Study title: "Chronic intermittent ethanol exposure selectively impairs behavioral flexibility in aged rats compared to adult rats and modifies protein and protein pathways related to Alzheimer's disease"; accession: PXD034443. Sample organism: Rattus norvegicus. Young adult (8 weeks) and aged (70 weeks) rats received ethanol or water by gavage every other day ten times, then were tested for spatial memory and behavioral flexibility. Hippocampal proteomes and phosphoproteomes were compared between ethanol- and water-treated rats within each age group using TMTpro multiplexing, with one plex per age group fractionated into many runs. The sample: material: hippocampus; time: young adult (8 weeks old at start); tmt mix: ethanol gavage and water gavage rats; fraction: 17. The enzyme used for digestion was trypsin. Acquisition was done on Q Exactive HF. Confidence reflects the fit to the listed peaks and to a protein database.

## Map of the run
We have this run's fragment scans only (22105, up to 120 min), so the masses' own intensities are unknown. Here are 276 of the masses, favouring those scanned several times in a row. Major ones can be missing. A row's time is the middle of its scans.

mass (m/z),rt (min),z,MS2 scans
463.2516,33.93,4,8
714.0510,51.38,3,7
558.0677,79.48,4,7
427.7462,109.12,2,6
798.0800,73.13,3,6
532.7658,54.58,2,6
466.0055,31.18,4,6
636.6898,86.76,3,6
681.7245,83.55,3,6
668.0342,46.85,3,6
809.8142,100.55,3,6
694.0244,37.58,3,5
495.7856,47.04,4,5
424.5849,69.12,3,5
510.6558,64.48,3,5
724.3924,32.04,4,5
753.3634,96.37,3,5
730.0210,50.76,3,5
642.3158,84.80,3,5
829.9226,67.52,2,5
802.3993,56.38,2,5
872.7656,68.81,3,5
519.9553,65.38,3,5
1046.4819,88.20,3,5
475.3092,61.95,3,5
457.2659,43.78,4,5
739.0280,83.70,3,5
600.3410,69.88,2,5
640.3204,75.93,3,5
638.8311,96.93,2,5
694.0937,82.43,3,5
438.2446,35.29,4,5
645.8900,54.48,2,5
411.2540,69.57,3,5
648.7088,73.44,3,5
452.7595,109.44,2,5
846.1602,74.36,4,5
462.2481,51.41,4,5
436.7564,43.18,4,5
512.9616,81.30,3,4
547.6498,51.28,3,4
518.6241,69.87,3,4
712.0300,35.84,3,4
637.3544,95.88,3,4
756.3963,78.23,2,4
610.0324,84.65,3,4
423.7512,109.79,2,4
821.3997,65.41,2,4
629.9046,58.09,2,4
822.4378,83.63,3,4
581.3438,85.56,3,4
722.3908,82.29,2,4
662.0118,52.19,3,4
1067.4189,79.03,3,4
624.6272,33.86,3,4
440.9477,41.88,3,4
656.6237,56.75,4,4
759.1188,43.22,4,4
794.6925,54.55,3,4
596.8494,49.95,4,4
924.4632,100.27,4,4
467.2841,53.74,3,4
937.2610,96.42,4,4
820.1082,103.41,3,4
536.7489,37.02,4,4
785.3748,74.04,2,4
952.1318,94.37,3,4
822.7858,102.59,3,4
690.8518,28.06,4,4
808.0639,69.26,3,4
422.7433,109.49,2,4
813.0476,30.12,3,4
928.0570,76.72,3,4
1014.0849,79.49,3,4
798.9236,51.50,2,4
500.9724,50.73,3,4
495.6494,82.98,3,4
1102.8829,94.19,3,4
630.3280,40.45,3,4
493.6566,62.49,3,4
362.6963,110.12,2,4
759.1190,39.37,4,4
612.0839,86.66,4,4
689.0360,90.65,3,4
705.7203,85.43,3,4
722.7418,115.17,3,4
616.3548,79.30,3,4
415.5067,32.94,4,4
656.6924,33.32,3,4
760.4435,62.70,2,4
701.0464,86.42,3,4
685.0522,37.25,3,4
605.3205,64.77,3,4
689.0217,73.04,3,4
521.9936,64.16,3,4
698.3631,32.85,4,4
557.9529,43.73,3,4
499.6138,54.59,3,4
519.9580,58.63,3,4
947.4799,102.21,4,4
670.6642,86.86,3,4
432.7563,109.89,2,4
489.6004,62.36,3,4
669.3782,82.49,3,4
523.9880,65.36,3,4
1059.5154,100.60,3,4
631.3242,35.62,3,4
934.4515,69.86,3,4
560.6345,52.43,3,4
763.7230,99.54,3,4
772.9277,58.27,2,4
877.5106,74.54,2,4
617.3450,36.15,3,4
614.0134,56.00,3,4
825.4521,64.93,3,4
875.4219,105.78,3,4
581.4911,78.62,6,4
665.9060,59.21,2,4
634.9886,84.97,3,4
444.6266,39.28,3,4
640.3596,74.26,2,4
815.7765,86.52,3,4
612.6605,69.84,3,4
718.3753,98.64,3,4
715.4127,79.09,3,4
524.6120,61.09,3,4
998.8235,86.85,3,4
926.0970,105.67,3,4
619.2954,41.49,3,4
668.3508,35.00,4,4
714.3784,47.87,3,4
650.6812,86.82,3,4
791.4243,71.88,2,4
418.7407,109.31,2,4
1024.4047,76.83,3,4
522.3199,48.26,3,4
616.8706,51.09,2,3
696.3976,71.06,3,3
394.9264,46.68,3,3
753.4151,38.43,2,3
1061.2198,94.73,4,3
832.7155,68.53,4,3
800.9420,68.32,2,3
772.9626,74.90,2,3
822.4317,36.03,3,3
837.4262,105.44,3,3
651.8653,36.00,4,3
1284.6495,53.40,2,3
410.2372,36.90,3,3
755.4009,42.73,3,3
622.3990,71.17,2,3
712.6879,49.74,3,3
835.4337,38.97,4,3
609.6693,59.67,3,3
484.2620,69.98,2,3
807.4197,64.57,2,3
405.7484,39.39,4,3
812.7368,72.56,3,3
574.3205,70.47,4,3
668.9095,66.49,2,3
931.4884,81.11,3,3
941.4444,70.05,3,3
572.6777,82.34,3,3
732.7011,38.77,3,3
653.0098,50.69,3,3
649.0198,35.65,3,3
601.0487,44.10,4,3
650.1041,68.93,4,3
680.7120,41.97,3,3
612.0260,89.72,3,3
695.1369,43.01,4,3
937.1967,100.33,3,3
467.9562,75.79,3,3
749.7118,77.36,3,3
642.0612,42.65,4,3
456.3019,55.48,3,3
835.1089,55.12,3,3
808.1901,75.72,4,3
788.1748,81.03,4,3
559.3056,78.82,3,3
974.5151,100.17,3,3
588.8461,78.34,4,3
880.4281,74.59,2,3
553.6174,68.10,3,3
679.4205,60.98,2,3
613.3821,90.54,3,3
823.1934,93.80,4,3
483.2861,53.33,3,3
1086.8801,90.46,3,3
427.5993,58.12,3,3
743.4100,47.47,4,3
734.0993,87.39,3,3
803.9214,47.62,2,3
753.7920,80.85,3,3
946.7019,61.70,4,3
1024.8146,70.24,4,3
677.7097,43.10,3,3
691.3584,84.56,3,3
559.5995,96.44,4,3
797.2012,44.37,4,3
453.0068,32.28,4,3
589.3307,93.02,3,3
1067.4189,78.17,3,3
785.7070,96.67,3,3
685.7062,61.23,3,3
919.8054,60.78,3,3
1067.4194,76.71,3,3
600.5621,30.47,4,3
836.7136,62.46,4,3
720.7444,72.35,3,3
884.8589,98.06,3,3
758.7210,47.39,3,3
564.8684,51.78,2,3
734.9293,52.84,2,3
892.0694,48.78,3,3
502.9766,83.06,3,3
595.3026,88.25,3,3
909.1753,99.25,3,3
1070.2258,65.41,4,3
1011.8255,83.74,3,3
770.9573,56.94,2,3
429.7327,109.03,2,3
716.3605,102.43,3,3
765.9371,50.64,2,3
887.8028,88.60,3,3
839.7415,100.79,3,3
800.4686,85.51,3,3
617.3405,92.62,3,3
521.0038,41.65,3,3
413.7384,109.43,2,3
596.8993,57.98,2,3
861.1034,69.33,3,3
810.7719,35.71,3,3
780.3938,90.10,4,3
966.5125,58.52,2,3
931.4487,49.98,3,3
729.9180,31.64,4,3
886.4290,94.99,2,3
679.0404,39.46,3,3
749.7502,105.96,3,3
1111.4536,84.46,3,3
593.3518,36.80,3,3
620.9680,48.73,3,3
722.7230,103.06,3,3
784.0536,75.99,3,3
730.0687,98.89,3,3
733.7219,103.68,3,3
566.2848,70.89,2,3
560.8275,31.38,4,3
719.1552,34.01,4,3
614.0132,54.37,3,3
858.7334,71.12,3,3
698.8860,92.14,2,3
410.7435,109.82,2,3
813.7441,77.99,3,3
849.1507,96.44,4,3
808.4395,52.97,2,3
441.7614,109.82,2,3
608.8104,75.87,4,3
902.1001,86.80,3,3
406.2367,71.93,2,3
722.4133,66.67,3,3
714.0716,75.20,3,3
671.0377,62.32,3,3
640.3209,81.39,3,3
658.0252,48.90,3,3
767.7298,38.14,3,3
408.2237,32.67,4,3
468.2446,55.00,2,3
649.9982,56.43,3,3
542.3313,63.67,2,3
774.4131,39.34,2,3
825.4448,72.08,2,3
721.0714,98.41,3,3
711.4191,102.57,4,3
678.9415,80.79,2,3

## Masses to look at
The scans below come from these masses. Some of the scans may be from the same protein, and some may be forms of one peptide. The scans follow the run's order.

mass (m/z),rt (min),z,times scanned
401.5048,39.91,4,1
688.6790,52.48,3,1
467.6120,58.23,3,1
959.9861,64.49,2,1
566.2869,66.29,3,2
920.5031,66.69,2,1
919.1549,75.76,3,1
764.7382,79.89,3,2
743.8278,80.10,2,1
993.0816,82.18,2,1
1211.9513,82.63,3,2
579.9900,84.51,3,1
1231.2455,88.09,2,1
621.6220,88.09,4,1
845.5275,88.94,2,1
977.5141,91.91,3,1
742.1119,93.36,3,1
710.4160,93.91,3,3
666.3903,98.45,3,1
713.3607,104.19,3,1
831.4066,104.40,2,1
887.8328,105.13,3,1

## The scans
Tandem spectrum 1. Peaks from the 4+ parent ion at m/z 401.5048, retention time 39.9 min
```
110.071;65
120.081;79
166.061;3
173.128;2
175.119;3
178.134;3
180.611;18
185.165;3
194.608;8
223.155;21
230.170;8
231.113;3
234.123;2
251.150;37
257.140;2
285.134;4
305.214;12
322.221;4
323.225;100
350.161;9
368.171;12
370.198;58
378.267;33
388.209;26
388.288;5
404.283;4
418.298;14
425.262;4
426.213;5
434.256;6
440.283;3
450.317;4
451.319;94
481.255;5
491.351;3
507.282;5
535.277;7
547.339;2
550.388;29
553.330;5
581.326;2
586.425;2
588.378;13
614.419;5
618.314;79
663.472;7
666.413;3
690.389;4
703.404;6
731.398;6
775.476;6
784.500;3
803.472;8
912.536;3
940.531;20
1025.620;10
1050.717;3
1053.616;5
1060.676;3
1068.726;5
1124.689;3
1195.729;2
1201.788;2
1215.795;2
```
Ranked matches: {"[+304.2071]-HLHFTLVK[+304.2071]": "very likely"}
Peak annotations: 110.071 imm. H, 120.081 imm. F, 305.214 tag ion, 451.319 y(1), 550.388 y(2), 663.472 y(3), 912.536 a(5), 940.531 b(5), 1025.620 a(6), 1053.616 b(6)

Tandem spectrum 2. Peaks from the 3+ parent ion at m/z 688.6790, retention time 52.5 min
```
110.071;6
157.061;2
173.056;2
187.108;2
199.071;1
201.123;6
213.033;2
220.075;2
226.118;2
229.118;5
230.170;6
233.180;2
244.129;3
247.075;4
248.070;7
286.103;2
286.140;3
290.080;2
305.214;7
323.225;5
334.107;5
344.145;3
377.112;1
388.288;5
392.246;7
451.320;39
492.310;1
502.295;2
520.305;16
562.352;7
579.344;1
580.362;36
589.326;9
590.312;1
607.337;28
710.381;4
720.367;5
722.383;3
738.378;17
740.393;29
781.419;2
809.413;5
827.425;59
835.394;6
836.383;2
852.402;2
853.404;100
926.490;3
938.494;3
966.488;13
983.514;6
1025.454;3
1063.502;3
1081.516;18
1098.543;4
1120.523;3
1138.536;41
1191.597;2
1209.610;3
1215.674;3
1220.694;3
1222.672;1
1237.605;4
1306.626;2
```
Ranked matches: {"[+304.2071]-SQSMDIDGVSC[+57.0215]EK[+304.2071]": "near certain"}
Peak annotations: 173.056 internal-DG, 187.108 internal-VS, 201.123 internal-DI-CO, 220.075 internal-SC[+57.0215]-CO, 226.118 internal-GVS-H2O, 229.118 internal-DI, 244.129 internal-GVS, 247.075 internal-MD, 248.070 internal-SC[+57.0215], 286.140 internal-IDG, 290.080 internal-C[+57.0215]E, 305.214 tag ion, 334.107 internal-SMD, 344.145 internal-DID, 377.112 internal-SC[+57.0215]E, 392.246 b(1), 451.320 y(1), 492.310 a(2), 502.295 b(2)-H2O, 520.305 b(2), 562.352 y(2)-H2O, 579.344 a(3), 580.362 y(2), 589.326 b(3)-H2O, 590.312 b(3)-NH3, 607.337 b(3), 710.381 a(4), 720.367 b(4)-H2O, 722.383 y(3)-H2O, 738.378 b(4), 740.393 y(3), 809.413 y(4)-H2O, 827.425 y(4), 835.394 b(5)-H2O, 836.383 b(5)-NH3, 853.404 b(5), 926.490 y(5), 938.494 a(6), 966.488 b(6), 983.514 y(6), 1063.502 b(7)-H2O, 1081.516 b(7), 1098.543 y(7), 1120.523 b(8)-H2O, 1138.536 b(8), 1209.610 a(9), 1237.605 b(9), 1306.626 b(10)-H2O

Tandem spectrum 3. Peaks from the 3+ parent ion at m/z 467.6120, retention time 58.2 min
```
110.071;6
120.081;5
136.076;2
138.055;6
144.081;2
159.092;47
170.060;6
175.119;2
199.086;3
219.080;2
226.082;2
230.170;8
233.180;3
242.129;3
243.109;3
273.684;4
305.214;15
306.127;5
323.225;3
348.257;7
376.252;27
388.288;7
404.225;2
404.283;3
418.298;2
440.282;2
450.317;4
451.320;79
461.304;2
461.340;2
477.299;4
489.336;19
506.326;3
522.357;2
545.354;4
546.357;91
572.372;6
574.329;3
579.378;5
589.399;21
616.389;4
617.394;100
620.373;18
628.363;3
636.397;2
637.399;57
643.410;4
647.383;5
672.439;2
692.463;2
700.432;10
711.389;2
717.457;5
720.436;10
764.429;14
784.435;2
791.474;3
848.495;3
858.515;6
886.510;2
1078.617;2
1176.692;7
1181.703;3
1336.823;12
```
Ranked matches: {"[+304.2071]-ALGAM[+15.9949]WK[+304.2071]": "near certain"}
Peak annotations: 159.092 imm. W, 219.080 internal-AM[+15.9949], 305.214 tag ion, 348.257 a(1), 376.252 b(1), 451.320 y(1), 461.340 a(2), 489.336 b(2), 546.357 b(3), 589.399 a(4), 617.394 b(4), 620.373 y(2)-NH3, 637.399 y(2), 700.432 b(5)-CH4SO, 720.436 y(3)-CH4SO, 764.429 b(5), 784.435 y(3), 791.474 y(4)-CH4SO, 848.495 y(5)-CH4SO, 886.510 b(6)-CH4SO

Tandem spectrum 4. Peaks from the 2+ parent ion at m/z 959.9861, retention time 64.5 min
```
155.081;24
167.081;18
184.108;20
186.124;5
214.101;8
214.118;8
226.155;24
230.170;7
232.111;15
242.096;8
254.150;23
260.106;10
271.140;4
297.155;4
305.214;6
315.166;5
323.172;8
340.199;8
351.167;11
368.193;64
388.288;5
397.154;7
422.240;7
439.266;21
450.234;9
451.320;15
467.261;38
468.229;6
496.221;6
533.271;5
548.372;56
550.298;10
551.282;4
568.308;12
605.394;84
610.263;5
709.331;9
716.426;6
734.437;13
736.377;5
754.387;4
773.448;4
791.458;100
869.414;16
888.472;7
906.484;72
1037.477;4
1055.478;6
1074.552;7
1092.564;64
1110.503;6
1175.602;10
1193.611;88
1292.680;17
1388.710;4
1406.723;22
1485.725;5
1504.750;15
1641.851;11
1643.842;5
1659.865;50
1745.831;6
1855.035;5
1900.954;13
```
Ranked matches: {"QMPGVNVTWDGEGPK[+304.2071]": "near certain"}
Peak annotations: 155.081 internal-PG, 186.124 internal-VN-CO, 214.118 internal-VN, 232.111 a(2), 242.096 b(2)-H2O, 254.150 internal-PGV, 260.106 b(2), 271.140 internal-GVN, 297.155 internal-NVT-H2O, 305.214 tag ion, 315.166 internal-NVT, 368.193 internal-PGVN, 397.154 b(4)-NH3, 451.320 y(1), 467.261 internal-PGVNV, 496.221 b(5)-NH3, 548.372 y(2), 568.308 internal-PGVNVT, 605.394 y(3), 610.263 b(6)-NH3, 709.331 b(7)-NH3, 716.426 y(4)-H2O, 734.437 y(4), 773.448 y(5)-H2O, 791.458 y(5), 888.472 y(6)-H2O, 906.484 y(6), 1074.552 y(7)-H2O, 1092.564 y(7), 1110.503 b(10)-H2O, 1175.602 y(8)-H2O, 1193.611 y(8), 1292.680 y(9), 1388.710 y(10)-H2O, 1406.723 y(10), 1641.851 y(13)-H2O, 1659.865 y(13)

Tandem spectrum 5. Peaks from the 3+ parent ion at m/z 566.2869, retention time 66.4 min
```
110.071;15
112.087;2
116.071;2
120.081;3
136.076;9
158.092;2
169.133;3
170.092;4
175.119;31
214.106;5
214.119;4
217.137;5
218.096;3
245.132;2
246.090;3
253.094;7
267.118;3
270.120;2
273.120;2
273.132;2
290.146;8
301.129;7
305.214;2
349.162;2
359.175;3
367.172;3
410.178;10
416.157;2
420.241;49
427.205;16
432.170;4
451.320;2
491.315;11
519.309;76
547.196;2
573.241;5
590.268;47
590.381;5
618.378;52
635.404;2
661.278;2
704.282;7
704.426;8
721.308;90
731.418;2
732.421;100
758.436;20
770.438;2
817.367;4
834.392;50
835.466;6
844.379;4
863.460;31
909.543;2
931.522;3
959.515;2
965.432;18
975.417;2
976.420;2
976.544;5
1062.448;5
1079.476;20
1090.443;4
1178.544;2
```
Ranked matches: {"[+304.2071]-DVVNMLMYHDR": "near certain"}
Peak annotations: 110.071 imm. H, 112.087 imm. R-NH3, 136.076 imm. Y, 158.092 y(1)-NH3, 175.119 y(1), 214.106 y(3)++, 214.119 internal-VN, 217.137 internal-ML-CO, 218.096 internal-NM-CO, 245.132 internal-ML, 246.090 internal-NM, 253.094 internal-HD, 273.120 y(2)-NH3, 273.132 internal-YH-CO, 290.146 y(2), 301.129 internal-YH, 305.214 tag ion, 359.175 internal-NML, 410.178 y(3)-NH3, 416.157 internal-YHD, 420.241 b(1), 427.205 y(3), 432.170 internal-MYH, 491.315 a(2), 519.309 b(2), 547.196 internal-MYHD, 573.241 y(4)-NH3, 590.268 y(4), 590.381 a(3), 618.378 b(3), 704.282 y(5)-NH3, 704.426 a(4), 721.308 y(5), 732.421 b(4), 817.367 y(6)-NH3, 834.392 y(6), 835.466 a(5), 863.460 b(5), 959.515 b(6)-NH3, 965.432 y(7), 976.544 b(6), 1062.448 y(8)-NH3, 1079.476 y(8), 1178.544 y(9)

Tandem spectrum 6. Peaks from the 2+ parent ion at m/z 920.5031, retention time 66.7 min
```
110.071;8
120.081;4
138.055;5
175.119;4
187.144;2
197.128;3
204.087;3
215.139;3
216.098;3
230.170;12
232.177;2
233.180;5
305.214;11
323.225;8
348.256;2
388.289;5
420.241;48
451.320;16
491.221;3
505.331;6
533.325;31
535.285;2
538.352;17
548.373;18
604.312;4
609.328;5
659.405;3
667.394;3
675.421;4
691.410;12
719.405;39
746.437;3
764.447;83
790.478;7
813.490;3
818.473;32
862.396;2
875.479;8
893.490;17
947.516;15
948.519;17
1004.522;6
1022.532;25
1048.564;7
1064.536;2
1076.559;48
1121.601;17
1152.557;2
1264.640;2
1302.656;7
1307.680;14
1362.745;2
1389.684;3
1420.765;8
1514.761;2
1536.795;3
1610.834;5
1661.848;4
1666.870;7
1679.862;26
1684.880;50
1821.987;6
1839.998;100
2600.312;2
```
Ranked matches: {"[+304.2071]-DIWVEEPESK[+304.2071]": "near certain"}
Peak annotations: 305.214 tag ion, 420.241 b(1), 451.320 y(1), 505.331 a(2), 533.325 b(2), 538.352 y(2), 667.394 y(3), 691.410 a(3), 719.405 b(3), 746.437 y(4)-H2O, 764.447 y(4), 790.478 a(4), 818.473 b(4), 875.479 y(5)-H2O, 893.490 y(5), 947.516 b(5), 948.519 b(5) M+1, 1004.522 y(6)-H2O, 1022.532 y(6), 1048.564 a(6), 1076.559 b(6), 1121.601 y(7), 1302.656 b(8), 1307.680 y(8), 1389.684 b(9), 1420.765 y(9), 1839.998 prec

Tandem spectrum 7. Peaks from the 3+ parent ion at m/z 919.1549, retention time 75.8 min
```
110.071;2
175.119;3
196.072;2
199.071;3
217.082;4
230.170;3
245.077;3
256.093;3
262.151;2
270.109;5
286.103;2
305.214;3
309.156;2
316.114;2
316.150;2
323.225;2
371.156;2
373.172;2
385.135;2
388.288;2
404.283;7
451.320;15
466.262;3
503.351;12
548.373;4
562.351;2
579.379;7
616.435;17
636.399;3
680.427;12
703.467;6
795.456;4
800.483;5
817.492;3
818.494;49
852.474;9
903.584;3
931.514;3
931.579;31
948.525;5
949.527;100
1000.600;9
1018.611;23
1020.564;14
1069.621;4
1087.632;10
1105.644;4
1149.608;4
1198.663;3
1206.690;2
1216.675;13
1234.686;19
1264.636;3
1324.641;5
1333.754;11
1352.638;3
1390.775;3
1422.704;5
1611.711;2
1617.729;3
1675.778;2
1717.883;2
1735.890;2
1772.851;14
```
Ranked matches: {"[+304.2071]-VVISDISSEVGTDEAPGDTQK[+304.2071]": "near certain"}
Peak annotations: 199.071 internal-SE-H2O, 217.082 internal-SE, 245.077 internal-DE, 270.109 internal-PGD, 305.214 tag ion, 316.114 internal-DEA, 316.150 internal-ISD, 371.156 internal-PGDT, 373.172 internal-SEVG, 404.283 b(1), 451.320 y(1), 466.262 y(6)-H2O++, 503.351 b(2), 562.351 y(2)-NH3, 579.379 y(2), 616.435 b(3), 680.427 y(3), 703.467 b(4), 795.456 y(4), 800.483 b(5)-H2O, 818.494 b(5), 852.474 y(5), 903.584 a(6), 931.514 y(6)-H2O, 931.579 b(6), 949.527 y(6), 1000.600 b(7)-H2O, 1018.611 b(7), 1020.564 y(7), 1087.632 b(8)-H2O, 1105.644 b(8), 1149.608 y(8), 1206.690 a(9), 1216.675 b(9)-H2O, 1234.686 b(9), 1264.636 y(9), 1333.754 b(10), 1390.775 b(11), 1422.704 y(11), 1717.883 b(14)-H2O, 1735.890 b(14)

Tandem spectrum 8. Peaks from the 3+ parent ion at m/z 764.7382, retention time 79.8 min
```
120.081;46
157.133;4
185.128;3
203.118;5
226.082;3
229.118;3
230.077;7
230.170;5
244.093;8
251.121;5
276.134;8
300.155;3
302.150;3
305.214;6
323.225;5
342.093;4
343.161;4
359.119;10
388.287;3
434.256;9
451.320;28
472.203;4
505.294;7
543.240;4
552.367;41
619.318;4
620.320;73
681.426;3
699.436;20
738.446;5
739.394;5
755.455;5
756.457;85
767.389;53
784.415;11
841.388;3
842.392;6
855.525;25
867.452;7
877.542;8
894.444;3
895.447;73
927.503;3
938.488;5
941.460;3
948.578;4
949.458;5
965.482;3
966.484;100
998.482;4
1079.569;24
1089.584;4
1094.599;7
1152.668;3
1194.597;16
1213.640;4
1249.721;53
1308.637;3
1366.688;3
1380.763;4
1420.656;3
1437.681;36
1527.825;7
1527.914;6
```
Ranked matches: {"[+304.2071]-EADFQAIDNEVGFTK[+304.2071]": "near certain"}
Peak annotations: 120.081 imm. F, 157.133 internal-AI-CO, 185.128 internal-AI, 226.082 internal-NE-H2O, 229.118 internal-ID, 230.077 internal-DN, 244.093 internal-NE, 276.134 internal-FQ, 300.155 internal-AID, 305.214 tag ion, 343.161 internal-IDN, 359.119 internal-DNE, 434.256 b(1), 451.320 y(1), 472.203 internal-IDNE, 505.294 b(2), 552.367 y(2), 620.320 b(3), 681.426 y(3)-H2O, 699.436 y(3), 738.446 y(4)-H2O, 739.394 a(4), 756.457 y(4), 767.389 b(4), 855.525 y(5), 867.452 a(5), 895.447 b(5), 938.488 a(6), 949.458 b(6)-NH3, 966.484 b(6), 1079.569 b(7), 1194.597 b(8), 1213.640 y(8), 1308.637 b(9), 1420.656 b(10)-NH3, 1437.681 b(10)

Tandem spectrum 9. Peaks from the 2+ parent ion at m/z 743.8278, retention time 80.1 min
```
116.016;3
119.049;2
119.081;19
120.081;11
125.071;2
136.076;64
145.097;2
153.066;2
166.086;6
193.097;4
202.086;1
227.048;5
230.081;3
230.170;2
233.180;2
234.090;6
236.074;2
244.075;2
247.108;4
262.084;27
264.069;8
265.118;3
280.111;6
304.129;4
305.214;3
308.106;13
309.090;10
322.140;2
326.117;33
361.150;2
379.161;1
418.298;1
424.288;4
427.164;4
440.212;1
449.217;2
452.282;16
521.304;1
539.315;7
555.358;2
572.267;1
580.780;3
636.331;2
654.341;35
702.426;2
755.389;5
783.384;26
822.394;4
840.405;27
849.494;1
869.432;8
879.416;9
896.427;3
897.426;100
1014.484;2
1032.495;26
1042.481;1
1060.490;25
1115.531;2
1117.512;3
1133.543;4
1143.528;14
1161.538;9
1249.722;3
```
Ranked matches: {"[+304.2071]-FSDEGGYTC[+57.0215]F": "near certain"}
Peak annotations: 120.081 imm. F, 136.076 imm. Y, 166.086 y(1), 234.090 internal-TC[+57.0215]-CO, 244.075 internal-TC[+57.0215]-H2O, 247.108 internal-YT-H2O, 262.084 internal-TC[+57.0215], 265.118 internal-YT, 304.129 internal-GYT-H2O, 305.214 tag ion, 308.106 y(2)-H2O, 322.140 internal-GYT, 326.117 y(2), 379.161 internal-GGYT, 424.288 a(1), 427.164 y(3), 452.282 b(1), 521.304 b(2)-H2O, 539.315 b(2), 636.331 b(3)-H2O, 654.341 b(3), 755.389 a(4), 783.384 b(4), 822.394 b(5)-H2O, 840.405 b(5), 869.432 a(6), 879.416 b(6)-H2O, 897.426 b(6), 1032.495 a(7), 1042.481 b(7)-H2O, 1060.490 b(7), 1133.543 a(8), 1143.528 b(8)-H2O, 1161.538 b(8)

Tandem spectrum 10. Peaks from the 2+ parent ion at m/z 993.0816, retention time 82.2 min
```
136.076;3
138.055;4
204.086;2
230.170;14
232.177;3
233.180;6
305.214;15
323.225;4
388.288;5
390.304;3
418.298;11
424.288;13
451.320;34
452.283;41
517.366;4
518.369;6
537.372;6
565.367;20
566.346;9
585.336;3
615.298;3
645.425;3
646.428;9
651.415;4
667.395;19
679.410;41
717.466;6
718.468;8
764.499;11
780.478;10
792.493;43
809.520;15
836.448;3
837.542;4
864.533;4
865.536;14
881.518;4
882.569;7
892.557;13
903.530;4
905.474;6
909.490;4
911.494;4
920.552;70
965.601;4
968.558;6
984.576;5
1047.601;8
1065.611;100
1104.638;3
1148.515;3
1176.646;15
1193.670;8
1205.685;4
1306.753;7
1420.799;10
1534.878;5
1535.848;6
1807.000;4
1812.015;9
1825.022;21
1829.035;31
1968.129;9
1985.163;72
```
Ranked matches: {"[+304.2071]-FINLQPSTLTDK[+304.2071]": "near certain"}
Peak annotations: 305.214 tag ion, 424.288 a(1), 451.320 y(1), 452.283 b(1), 537.372 a(2), 565.367 b(2), 566.346 y(2), 615.298 internal-PSTLTD, 651.415 a(3), 667.395 y(3), 679.410 b(3), 764.499 a(4), 780.478 y(4), 792.493 b(4), 881.518 y(5), 892.557 a(5), 903.530 b(5)-NH3, 920.552 b(5), 968.558 y(6), 984.576 prec-NH3++, 1047.601 y(7)-H2O, 1065.611 y(7), 1104.638 b(7), 1176.646 y(8)-NH3, 1193.670 y(8), 1205.685 b(8), 1306.753 y(9), 1420.799 y(10), 1985.163 prec

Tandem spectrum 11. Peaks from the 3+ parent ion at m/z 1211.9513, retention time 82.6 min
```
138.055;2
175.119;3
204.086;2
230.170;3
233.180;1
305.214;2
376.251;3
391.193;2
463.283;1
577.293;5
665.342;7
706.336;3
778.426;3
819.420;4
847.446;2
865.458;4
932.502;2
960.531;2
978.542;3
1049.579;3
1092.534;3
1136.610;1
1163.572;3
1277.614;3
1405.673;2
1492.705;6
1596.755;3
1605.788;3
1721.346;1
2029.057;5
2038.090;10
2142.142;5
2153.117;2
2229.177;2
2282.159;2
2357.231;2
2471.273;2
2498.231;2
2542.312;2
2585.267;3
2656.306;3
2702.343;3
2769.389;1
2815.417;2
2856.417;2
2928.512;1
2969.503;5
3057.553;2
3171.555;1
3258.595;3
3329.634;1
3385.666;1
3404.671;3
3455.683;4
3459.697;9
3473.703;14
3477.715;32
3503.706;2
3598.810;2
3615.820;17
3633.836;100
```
Ranked matches: {"[+304.2071]-ASSDLSIASSEEDK[+304.2071]LSQNAC[+57.0215]ILESVSER": "near certain"}
Peak annotations: 175.119 y(1), 305.214 tag ion, 376.251 b(1), 391.193 y(3), 463.283 b(2), 577.293 y(5), 665.342 b(4), 706.336 y(6), 778.426 b(5), 819.420 y(7), 847.446 b(6)-H2O, 865.458 b(6), 932.502 y(8), 960.531 b(7)-H2O, 978.542 b(7), 1049.579 b(8), 1092.534 y(9), 1136.610 b(9), 1163.572 y(10), 1277.614 y(11), 1405.673 y(12), 1492.705 y(13), 1596.755 b(13), 1605.788 y(14), 1721.346 b(27)-H2O++, 2029.057 b(14), 2038.090 y(15), 2142.142 b(15), 2153.117 y(16), 2229.177 b(16), 2282.159 y(17), 2357.231 b(17), 2471.273 b(18), 2498.231 y(19), 2542.312 b(19), 2585.267 y(20), 2656.306 y(21), 2702.343 b(20), 2769.389 y(22), 2815.417 b(21), 2856.417 y(23), 2928.512 b(22), 2969.503 y(24), 3057.553 b(23), 3171.555 y(26), 3258.595 y(27), 3633.836 prec

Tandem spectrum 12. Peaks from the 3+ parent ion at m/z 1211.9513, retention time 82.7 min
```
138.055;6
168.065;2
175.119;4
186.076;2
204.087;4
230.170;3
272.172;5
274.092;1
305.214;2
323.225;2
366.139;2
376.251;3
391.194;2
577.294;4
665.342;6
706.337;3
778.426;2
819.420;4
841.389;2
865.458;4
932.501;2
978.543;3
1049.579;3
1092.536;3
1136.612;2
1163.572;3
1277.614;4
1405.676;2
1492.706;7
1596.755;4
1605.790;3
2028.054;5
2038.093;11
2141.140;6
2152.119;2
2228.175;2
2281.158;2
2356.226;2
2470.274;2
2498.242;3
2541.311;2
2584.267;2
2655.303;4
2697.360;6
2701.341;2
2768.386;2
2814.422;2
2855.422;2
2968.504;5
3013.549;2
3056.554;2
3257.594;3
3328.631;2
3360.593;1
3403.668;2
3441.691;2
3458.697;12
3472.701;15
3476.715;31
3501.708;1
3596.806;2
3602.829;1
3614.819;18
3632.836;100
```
The same precursor as scan 11 and at about the same time. The peaks in common include scan 11's y(9), y(10), y(11), y(12), y(13), y(14), y(15) and y(19).
Ranked matches: {"[+304.2071]-ASSDLSIASSEEDK[+304.2071]LSQNAC[+57.0215]ILESVSER": "near certain"}
Peak annotations: 175.119 y(1), 305.214 tag ion, 376.251 b(1), 391.194 y(3), 577.294 y(5), 665.342 b(4), 706.337 y(6), 778.426 b(5), 819.420 y(7), 865.458 b(6), 932.501 y(8), 978.543 b(7), 1049.579 b(8), 1092.536 y(9), 1136.612 b(9), 1163.572 y(10), 1277.614 y(11), 1405.676 y(12), 1492.706 y(13), 1596.755 b(13), 1605.790 y(14), 2038.093 y(15), 2498.242 y(19), 3441.691 b(27)-H2O

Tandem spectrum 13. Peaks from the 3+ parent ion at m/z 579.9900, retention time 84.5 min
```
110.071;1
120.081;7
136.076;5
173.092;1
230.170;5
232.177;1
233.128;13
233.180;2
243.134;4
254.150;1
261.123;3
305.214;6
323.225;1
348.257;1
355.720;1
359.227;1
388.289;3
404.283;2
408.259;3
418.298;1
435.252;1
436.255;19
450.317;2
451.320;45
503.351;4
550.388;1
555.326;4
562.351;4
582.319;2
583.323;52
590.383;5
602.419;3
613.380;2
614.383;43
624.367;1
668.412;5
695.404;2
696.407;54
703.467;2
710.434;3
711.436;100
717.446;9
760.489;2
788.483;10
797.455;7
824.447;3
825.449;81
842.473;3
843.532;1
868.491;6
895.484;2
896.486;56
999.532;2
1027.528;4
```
Ranked matches: {"[+304.2071]-MFLEAMPYK[+304.2071]": "near certain"}
Peak annotations: 120.081 imm. F, 136.076 imm. Y, 233.128 internal-PY-CO, 243.134 internal-LE, 261.123 internal-PY, 305.214 tag ion, 408.259 a(1), 436.255 b(1), 451.320 y(1), 555.326 a(2), 583.323 b(2), 614.383 y(2), 668.412 a(3), 696.407 b(3), 711.436 y(3), 797.455 a(4), 825.449 b(4), 842.473 y(4), 868.491 a(5), 896.486 b(5), 999.532 a(6), 1027.528 b(6)

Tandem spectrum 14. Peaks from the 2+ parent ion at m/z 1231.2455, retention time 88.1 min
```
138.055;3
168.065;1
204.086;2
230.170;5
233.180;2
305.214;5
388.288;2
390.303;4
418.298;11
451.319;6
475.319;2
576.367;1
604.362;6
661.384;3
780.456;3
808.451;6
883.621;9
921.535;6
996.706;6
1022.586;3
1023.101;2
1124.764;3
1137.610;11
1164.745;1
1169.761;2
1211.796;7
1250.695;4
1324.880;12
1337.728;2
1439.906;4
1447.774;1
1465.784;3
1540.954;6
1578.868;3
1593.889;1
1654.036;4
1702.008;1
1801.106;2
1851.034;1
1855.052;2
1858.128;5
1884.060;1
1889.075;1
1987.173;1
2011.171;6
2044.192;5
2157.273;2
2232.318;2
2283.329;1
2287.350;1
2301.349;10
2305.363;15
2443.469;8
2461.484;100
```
Ranked matches: {"[+304.2071]-IGEGFLTDLSQLK[+304.2071]K[+304.2071]": "near certain"}
Peak annotations: 305.214 tag ion, 390.303 a(1), 418.298 b(1), 451.319 y(1), 475.319 b(2), 576.367 a(3), 604.362 b(3), 661.384 b(4), 780.456 a(5), 808.451 b(5), 883.621 y(2), 921.535 b(6), 996.706 y(3), 1022.586 b(7), 1124.764 y(4), 1137.610 b(8), 1211.796 y(5), 1250.695 b(9), 1324.880 y(6), 1337.728 b(10), 1439.906 y(7), 1447.774 b(11)-H2O, 1465.784 b(11), 1540.954 y(8), 1578.868 b(12), 1654.036 y(9), 1801.106 y(10), 1858.128 y(11), 1987.173 y(12), 2011.171 b(13), 2044.192 y(13), 2461.484 prec

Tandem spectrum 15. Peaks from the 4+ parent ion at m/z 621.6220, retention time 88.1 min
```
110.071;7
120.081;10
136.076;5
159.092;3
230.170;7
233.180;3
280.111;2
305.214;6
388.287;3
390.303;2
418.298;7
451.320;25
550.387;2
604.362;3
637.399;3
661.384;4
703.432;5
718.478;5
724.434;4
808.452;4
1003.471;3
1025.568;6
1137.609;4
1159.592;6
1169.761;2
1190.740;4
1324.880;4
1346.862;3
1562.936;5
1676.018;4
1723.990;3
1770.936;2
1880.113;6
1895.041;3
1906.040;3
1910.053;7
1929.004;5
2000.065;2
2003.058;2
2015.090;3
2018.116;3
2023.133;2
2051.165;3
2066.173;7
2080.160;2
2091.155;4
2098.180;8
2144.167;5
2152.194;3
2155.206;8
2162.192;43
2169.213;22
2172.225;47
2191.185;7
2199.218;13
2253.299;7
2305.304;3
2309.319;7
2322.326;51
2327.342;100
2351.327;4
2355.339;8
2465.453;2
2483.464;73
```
Ranked matches: {"[+304.2071]-IGEGFLTDLSQLK[+304.2071]K[+304.2071] + a sodium ion in place of a proton (+21.982 Da) (site open)": "toss-up"}
Peak annotations: 120.081 imm. F, 305.214 tag ion, 390.303 a(1), 418.298 b(1), 451.320 y(1), 604.362 b(3), 661.384 b(4), 808.452 b(5), 1159.592 b(8), 1324.880 y(6), 1562.936 y(8), 1676.018 y(9), 1880.113 y(11), 2066.173 y(13), 2483.464 prec

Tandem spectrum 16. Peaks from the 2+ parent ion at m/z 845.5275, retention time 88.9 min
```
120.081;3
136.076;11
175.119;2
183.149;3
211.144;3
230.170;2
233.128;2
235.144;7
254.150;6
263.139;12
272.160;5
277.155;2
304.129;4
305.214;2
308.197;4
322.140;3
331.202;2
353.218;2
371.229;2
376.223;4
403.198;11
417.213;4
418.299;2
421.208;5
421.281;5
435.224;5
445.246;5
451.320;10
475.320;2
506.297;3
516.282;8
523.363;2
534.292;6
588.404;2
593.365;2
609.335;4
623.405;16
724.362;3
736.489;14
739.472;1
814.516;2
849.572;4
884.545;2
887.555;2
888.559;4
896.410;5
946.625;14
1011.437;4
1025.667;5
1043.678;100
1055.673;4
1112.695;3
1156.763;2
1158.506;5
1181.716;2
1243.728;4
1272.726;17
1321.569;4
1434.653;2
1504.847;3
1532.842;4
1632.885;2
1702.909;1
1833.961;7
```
Ranked matches: {"YVISAIPPILTAK[+304.2071]": "near certain"}
Peak annotations: 136.076 imm. Y, 183.149 internal-IP-CO, 211.144 internal-IP, 235.144 a(2), 254.150 internal-ISA-H2O, 263.139 b(2), 272.160 internal-ISA, 305.214 tag ion, 308.197 internal-IPP, 371.229 internal-VISA, 376.223 b(3), 421.281 internal-IPPI, 445.246 b(4)-H2O, 451.320 y(1), 506.297 a(5), 516.282 b(5)-H2O, 534.292 b(5), 593.365 internal-PPILTA, 623.405 y(3), 736.489 y(4), 849.572 y(5), 946.625 y(6), 1025.667 y(7)-H2O, 1043.678 y(7), 1156.763 y(8)

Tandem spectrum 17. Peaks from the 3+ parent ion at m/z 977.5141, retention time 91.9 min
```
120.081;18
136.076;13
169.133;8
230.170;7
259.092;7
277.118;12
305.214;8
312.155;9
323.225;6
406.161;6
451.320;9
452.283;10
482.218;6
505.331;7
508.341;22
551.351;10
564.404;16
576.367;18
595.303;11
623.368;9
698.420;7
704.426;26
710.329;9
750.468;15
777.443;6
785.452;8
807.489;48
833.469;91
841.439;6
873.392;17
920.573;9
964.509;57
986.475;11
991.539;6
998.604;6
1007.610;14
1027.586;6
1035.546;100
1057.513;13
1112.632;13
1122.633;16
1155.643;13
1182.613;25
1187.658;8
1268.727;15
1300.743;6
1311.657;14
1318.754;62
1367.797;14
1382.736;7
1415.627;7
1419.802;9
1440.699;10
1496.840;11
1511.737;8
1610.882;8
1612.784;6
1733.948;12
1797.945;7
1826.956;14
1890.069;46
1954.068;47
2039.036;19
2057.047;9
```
Ranked matches: {"[+304.2071]-SLAQEMAFEEATPVDSLGGEK[+304.2071]I": "near certain"}
Peak annotations: 120.081 imm. F, 259.092 internal-EE, 277.118 internal-FE, 305.214 tag ion, 312.155 internal-PVD, 406.161 internal-FEE, 505.331 b(2), 564.404 y(2), 576.367 b(3), 704.426 b(4), 750.468 y(4), 807.489 y(5), 833.469 b(5), 920.573 y(6), 964.509 b(6), 1007.610 y(7), 1035.546 b(7), 1122.633 y(8), 1182.613 b(8), 1300.743 y(10)-H2O, 1311.657 b(9), 1318.754 y(10), 1419.802 y(11), 1440.699 b(10), 1511.737 b(11), 1612.784 b(12)

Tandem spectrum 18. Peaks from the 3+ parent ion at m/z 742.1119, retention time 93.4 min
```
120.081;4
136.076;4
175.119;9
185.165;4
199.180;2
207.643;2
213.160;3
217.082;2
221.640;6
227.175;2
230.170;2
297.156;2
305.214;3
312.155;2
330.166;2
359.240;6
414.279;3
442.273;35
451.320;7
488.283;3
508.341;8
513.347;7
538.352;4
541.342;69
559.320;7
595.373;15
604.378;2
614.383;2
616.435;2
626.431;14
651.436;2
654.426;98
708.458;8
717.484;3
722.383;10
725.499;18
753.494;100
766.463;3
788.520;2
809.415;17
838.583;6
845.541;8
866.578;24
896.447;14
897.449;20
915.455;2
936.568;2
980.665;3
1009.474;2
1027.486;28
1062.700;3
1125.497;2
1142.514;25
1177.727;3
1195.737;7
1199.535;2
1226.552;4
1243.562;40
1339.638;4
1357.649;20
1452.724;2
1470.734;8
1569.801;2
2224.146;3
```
Ranked matches: {"[+304.2071]-VVLTAGPAQFGLDLSK[+304.2071]": "very likely"}
Peak annotations: 120.081 imm. F, 305.214 tag ion, 451.320 y(1), 538.352 y(2), 616.435 b(3), 651.436 y(3), 717.484 b(4), 766.463 y(4), 788.520 b(5), 845.541 b(6), 936.568 y(6)

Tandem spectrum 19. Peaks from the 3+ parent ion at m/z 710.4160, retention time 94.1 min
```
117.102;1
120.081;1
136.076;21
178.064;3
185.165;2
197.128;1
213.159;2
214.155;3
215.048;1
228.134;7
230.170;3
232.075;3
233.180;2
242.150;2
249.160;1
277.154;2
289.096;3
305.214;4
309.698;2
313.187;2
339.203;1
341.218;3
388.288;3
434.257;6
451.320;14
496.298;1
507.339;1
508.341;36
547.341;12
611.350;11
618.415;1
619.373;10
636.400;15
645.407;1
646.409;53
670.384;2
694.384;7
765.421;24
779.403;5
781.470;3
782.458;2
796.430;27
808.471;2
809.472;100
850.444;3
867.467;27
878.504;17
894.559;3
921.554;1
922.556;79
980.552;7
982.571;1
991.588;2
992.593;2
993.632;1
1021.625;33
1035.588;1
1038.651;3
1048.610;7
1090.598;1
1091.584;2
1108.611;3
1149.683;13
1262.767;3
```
Ranked matches: {"[+304.2071]-ELVYLVQIAC[+57.0215]QGK[+304.2071]": "near certain"}
Peak annotations: 136.076 imm. Y, 185.165 internal-LV-CO, 213.159 internal-LV, 214.155 internal-QI-CO, 228.134 internal-VQ, 232.075 internal-AC[+57.0215], 242.150 internal-QI, 249.160 internal-YL-CO, 277.154 internal-YL, 289.096 internal-C[+57.0215]Q, 305.214 tag ion, 313.187 internal-QIA, 341.218 internal-LVQ, 434.257 b(1), 451.320 y(1), 508.341 y(2), 547.341 b(2), 618.415 a(3), 619.373 y(3)-NH3, 636.400 y(3), 646.409 b(3), 779.403 y(4)-NH3, 796.430 y(4), 809.472 b(4), 850.444 y(5)-NH3, 867.467 y(5), 894.559 a(5), 922.556 b(5), 980.552 y(6), 993.632 a(6), 1021.625 b(6), 1091.584 y(7)-NH3, 1108.611 y(7), 1149.683 b(7), 1262.767 b(8)

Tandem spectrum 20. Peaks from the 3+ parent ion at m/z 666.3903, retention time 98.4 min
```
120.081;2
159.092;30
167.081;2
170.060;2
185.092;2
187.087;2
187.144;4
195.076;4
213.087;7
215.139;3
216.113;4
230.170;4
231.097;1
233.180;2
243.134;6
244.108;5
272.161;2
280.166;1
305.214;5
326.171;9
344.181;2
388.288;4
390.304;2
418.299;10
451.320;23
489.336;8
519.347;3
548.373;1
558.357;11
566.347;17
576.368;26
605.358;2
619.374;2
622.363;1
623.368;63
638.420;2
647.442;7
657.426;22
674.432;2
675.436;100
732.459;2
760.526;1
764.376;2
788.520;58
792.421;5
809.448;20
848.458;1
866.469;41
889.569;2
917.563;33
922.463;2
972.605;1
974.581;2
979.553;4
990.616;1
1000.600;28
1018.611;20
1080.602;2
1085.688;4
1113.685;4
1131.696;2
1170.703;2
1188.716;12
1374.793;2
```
Ranked matches: {"[+304.2071]-IASVIETLGWGDK[+304.2071]": "near certain"}
Peak annotations: 159.092 imm. W, 187.144 internal-TL-CO, 213.087 internal-ET-H2O, 215.139 internal-TL, 216.113 internal-GW-CO, 231.097 internal-ET, 243.134 internal-IE, 244.108 internal-GW, 272.161 internal-TLG, 305.214 tag ion, 326.171 internal-IET-H2O, 344.181 internal-IET, 390.304 a(1), 418.299 b(1), 451.320 y(1), 489.336 b(2), 548.373 a(3), 558.357 b(3)-H2O, 566.347 y(2), 576.368 b(3), 605.358 y(3)-H2O, 623.368 y(3), 647.442 a(4), 657.426 b(4)-H2O, 675.436 b(4), 760.526 a(5), 788.520 b(5), 792.421 y(4)-NH3, 809.448 y(4), 848.458 y(5)-H2O, 866.469 y(5), 889.569 a(6), 917.563 b(6), 979.553 y(6), 990.616 a(7), 1000.600 b(7)-H2O, 1018.611 b(7), 1080.602 y(7), 1113.685 b(8)-H2O, 1131.696 b(8), 1170.703 b(9)-H2O, 1188.716 b(9), 1374.793 b(10)

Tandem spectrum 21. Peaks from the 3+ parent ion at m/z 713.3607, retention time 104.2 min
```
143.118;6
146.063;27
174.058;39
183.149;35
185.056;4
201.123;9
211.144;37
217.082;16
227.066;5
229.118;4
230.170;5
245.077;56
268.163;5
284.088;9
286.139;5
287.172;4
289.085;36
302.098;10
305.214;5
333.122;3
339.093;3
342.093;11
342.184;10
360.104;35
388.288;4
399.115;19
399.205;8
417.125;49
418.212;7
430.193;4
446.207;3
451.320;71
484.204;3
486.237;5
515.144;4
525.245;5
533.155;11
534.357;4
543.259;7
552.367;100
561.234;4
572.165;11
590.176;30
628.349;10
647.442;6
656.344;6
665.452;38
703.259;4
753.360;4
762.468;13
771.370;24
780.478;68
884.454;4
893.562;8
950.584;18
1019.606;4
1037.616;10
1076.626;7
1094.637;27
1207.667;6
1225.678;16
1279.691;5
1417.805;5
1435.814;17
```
Ranked matches: {"[+42.0106]-MDEDGLPLMGSGIDLTK[+304.2071]": "near certain"}
Peak annotations: 146.063 a(1), 174.058 b(1), 183.149 internal-LP-CO, 201.123 internal-ID-CO, 211.144 internal-LP, 217.082 internal-DE-CO, 227.066 internal-DE-H2O, 229.118 internal-ID, 245.077 internal-DE, 268.163 internal-GLP, 284.088 internal-EDG-H2O, 286.139 internal-DGL, 289.085 b(2), 302.098 internal-EDG, 305.214 tag ion, 333.122 internal-MGSG, 342.093 internal-DED-H2O, 342.184 internal-PLM, 360.104 internal-DED, 399.205 internal-PLMG, 417.125 internal-DEDG, 451.320 y(1), 486.237 internal-PLMGS, 515.144 b(4)-H2O, 533.155 b(4), 534.357 y(2)-H2O, 543.259 internal-PLMGSG, 552.367 y(2), 572.165 b(5)-H2O, 590.176 b(5), 647.442 y(3)-H2O, 665.452 y(3), 703.259 b(6), 762.468 y(4)-H2O, 780.478 y(4), 893.562 y(5), 950.584 y(6), 1019.606 y(7)-H2O, 1037.616 y(7), 1076.626 y(8)-H2O, 1094.637 y(8), 1207.667 y(9)-H2O, 1225.678 y(9), 1417.805 y(11)-H2O, 1435.814 y(11)

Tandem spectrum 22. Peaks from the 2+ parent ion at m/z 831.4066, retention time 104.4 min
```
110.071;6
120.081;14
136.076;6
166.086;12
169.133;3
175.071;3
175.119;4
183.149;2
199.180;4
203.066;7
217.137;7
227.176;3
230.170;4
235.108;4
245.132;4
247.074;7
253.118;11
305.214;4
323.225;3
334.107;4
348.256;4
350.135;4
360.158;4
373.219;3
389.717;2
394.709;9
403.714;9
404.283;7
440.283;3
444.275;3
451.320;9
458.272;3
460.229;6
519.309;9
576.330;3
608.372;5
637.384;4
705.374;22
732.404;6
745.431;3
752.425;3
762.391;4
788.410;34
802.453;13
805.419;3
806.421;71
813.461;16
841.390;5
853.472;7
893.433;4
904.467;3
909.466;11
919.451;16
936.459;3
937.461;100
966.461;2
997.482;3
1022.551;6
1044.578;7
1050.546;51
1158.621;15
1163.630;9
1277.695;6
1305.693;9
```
Ranked matches: {"[+304.2071]-VDGETMIIMDSF": "near certain"}
Peak annotations: 120.081 imm. F, 166.086 y(1), 175.071 internal-DS-CO, 199.180 internal-II-CO, 203.066 internal-DS, 217.137 internal-MI-CO, 227.176 internal-II, 235.108 y(2)-H2O, 245.132 internal-MI, 247.074 internal-MD, 253.118 y(2), 305.214 tag ion, 334.107 internal-MDS, 350.135 y(3)-H2O, 360.158 internal-IMD, 404.283 b(1), 519.309 b(2), 576.330 b(3), 705.374 b(4), 788.410 b(5)-H2O, 806.421 b(5), 909.466 a(6), 919.451 b(6)-H2O, 937.461 b(6), 1022.551 a(7), 1050.546 b(7), 1163.630 b(8)

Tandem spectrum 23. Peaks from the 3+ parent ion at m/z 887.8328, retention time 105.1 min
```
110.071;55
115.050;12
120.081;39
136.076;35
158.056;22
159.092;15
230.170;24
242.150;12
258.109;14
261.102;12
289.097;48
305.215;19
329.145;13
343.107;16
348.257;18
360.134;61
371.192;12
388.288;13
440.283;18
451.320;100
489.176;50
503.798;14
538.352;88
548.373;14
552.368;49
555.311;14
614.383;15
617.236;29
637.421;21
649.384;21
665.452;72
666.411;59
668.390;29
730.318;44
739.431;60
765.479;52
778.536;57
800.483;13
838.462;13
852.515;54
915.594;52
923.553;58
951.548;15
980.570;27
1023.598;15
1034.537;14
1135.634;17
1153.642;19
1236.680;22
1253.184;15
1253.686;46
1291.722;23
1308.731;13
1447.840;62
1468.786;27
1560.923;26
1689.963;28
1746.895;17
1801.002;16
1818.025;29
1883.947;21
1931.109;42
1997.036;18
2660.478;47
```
Ranked matches: {"[+304.2071]-SYLALATETVDMFHLLTK[+304.2071]": "near certain"}
Peak annotations: 110.071 imm. H, 120.081 imm. F, 136.076 imm. Y, 305.215 tag ion, 451.320 y(1), 552.368 y(2), 555.311 b(2), 665.452 y(3), 668.390 b(3), 739.431 b(4), 778.536 y(4), 852.515 b(5), 915.594 y(5), 923.553 b(6), 1135.634 y(17)++, 1153.642 b(8), 1236.680 b(9)-H2O, 1308.731 y(8), 1468.786 b(11), 1746.895 b(13), 1883.947 b(14), 1997.036 b(15)

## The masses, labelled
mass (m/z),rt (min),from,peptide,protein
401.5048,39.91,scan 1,[+304.2071]-HLHFTLVK[+304.2071],Pygb (or a close relative)
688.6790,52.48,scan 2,[+304.2071]-SQSMDIDGVSC[+57.0215]EK[+304.2071],Ube4b
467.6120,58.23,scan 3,[+304.2071]-ALGAM[+15.9949]WK[+304.2071],Trim9
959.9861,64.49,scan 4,QMPGVNVTWDGEGPK[+304.2071],Pdhx
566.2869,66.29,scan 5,[+304.2071]-DVVNMLMYHDR,Pygb
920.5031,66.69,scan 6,[+304.2071]-DIWVEEPESK[+304.2071],Maoa
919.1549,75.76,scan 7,[+304.2071]-VVISDISSEVGTDEAPGDTQK[+304.2071],a variant or close relative of Slk
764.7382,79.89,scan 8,[+304.2071]-EADFQAIDNEVGFTK[+304.2071],Slk
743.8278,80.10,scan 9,[+304.2071]-FSDEGGYTC[+57.0215]F,Mog
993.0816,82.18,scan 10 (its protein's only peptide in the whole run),[+304.2071]-FINLQPSTLTDK[+304.2071],Atad1 (rests on one peptide)
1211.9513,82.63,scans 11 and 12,[+304.2071]-ASSDLSIASSEEDK[+304.2071]LSQNAC[+57.0215]ILESVSER,Slk
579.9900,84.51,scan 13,[+304.2071]-MFLEAMPYK[+304.2071],Rabgef1
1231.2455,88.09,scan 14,[+304.2071]-IGEGFLTDLSQLK[+304.2071]K[+304.2071],Pygb
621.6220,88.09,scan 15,[+304.2071]-IGEGFLTDLSQLK[+304.2071]K[+304.2071] + a sodium ion in place of a proton (+21.982 Da) (site open) (only a guess),"Pygb, if the peptide is right"
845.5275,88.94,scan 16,YVISAIPPILTAK[+304.2071],Maoa
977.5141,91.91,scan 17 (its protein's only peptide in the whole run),[+304.2071]-SLAQEMAFEEATPVDSLGGEK[+304.2071]I,Dickkopf-related protein 3 (Q9ES33) (rests on one peptide)
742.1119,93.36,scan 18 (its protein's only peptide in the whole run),[+304.2071]-VVLTAGPAQFGLDLSK[+304.2071],Edem3 (rests on one peptide)
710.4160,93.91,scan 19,[+304.2071]-ELVYLVQIAC[+57.0215]QGK[+304.2071],Arhgap32
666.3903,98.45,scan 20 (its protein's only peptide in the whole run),[+304.2071]-IASVIETLGWGDK[+304.2071],Pnma8b (rests on one peptide)
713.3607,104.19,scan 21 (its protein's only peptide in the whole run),[+42.0106]-MDEDGLPLMGSGIDLTK[+304.2071],Washc3 (rests on one peptide)
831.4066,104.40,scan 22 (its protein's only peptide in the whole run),[+304.2071]-VDGETMIIMDSF,Cops5 (rests on one peptide)
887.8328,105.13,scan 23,[+304.2071]-SYLALATETVDMFHLLTK[+304.2071],Ube4b

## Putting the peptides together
- Scans 1, 5 and 14: 3 peptides of Glycogen phosphorylase, brain form (Pygb, P53534). These scans cover residues 35-42, 508-521 and 761-771 of its 838 residues. 1 of the peptides could also come from a close relative. Scan 15 may belong here too.
- Scans 2 and 23: 2 peptides of Ubiquitin conjugation factor E4 (Ube4b, A0A8I6GAW9). These scans cover residues 103-115 and 1171-1188 of its 1388 residues.
- Scans 6 and 16: 2 peptides of Amine oxidase [flavin-containing] A (Maoa, P21396). These scans cover residues 268-280 and 470-479 of its 526 residues.
- Scans 7, 8, 11 and 12: 3 peptides of STE20-like serine/threonine-protein kinase (Slk, O08815) or of its close relatives.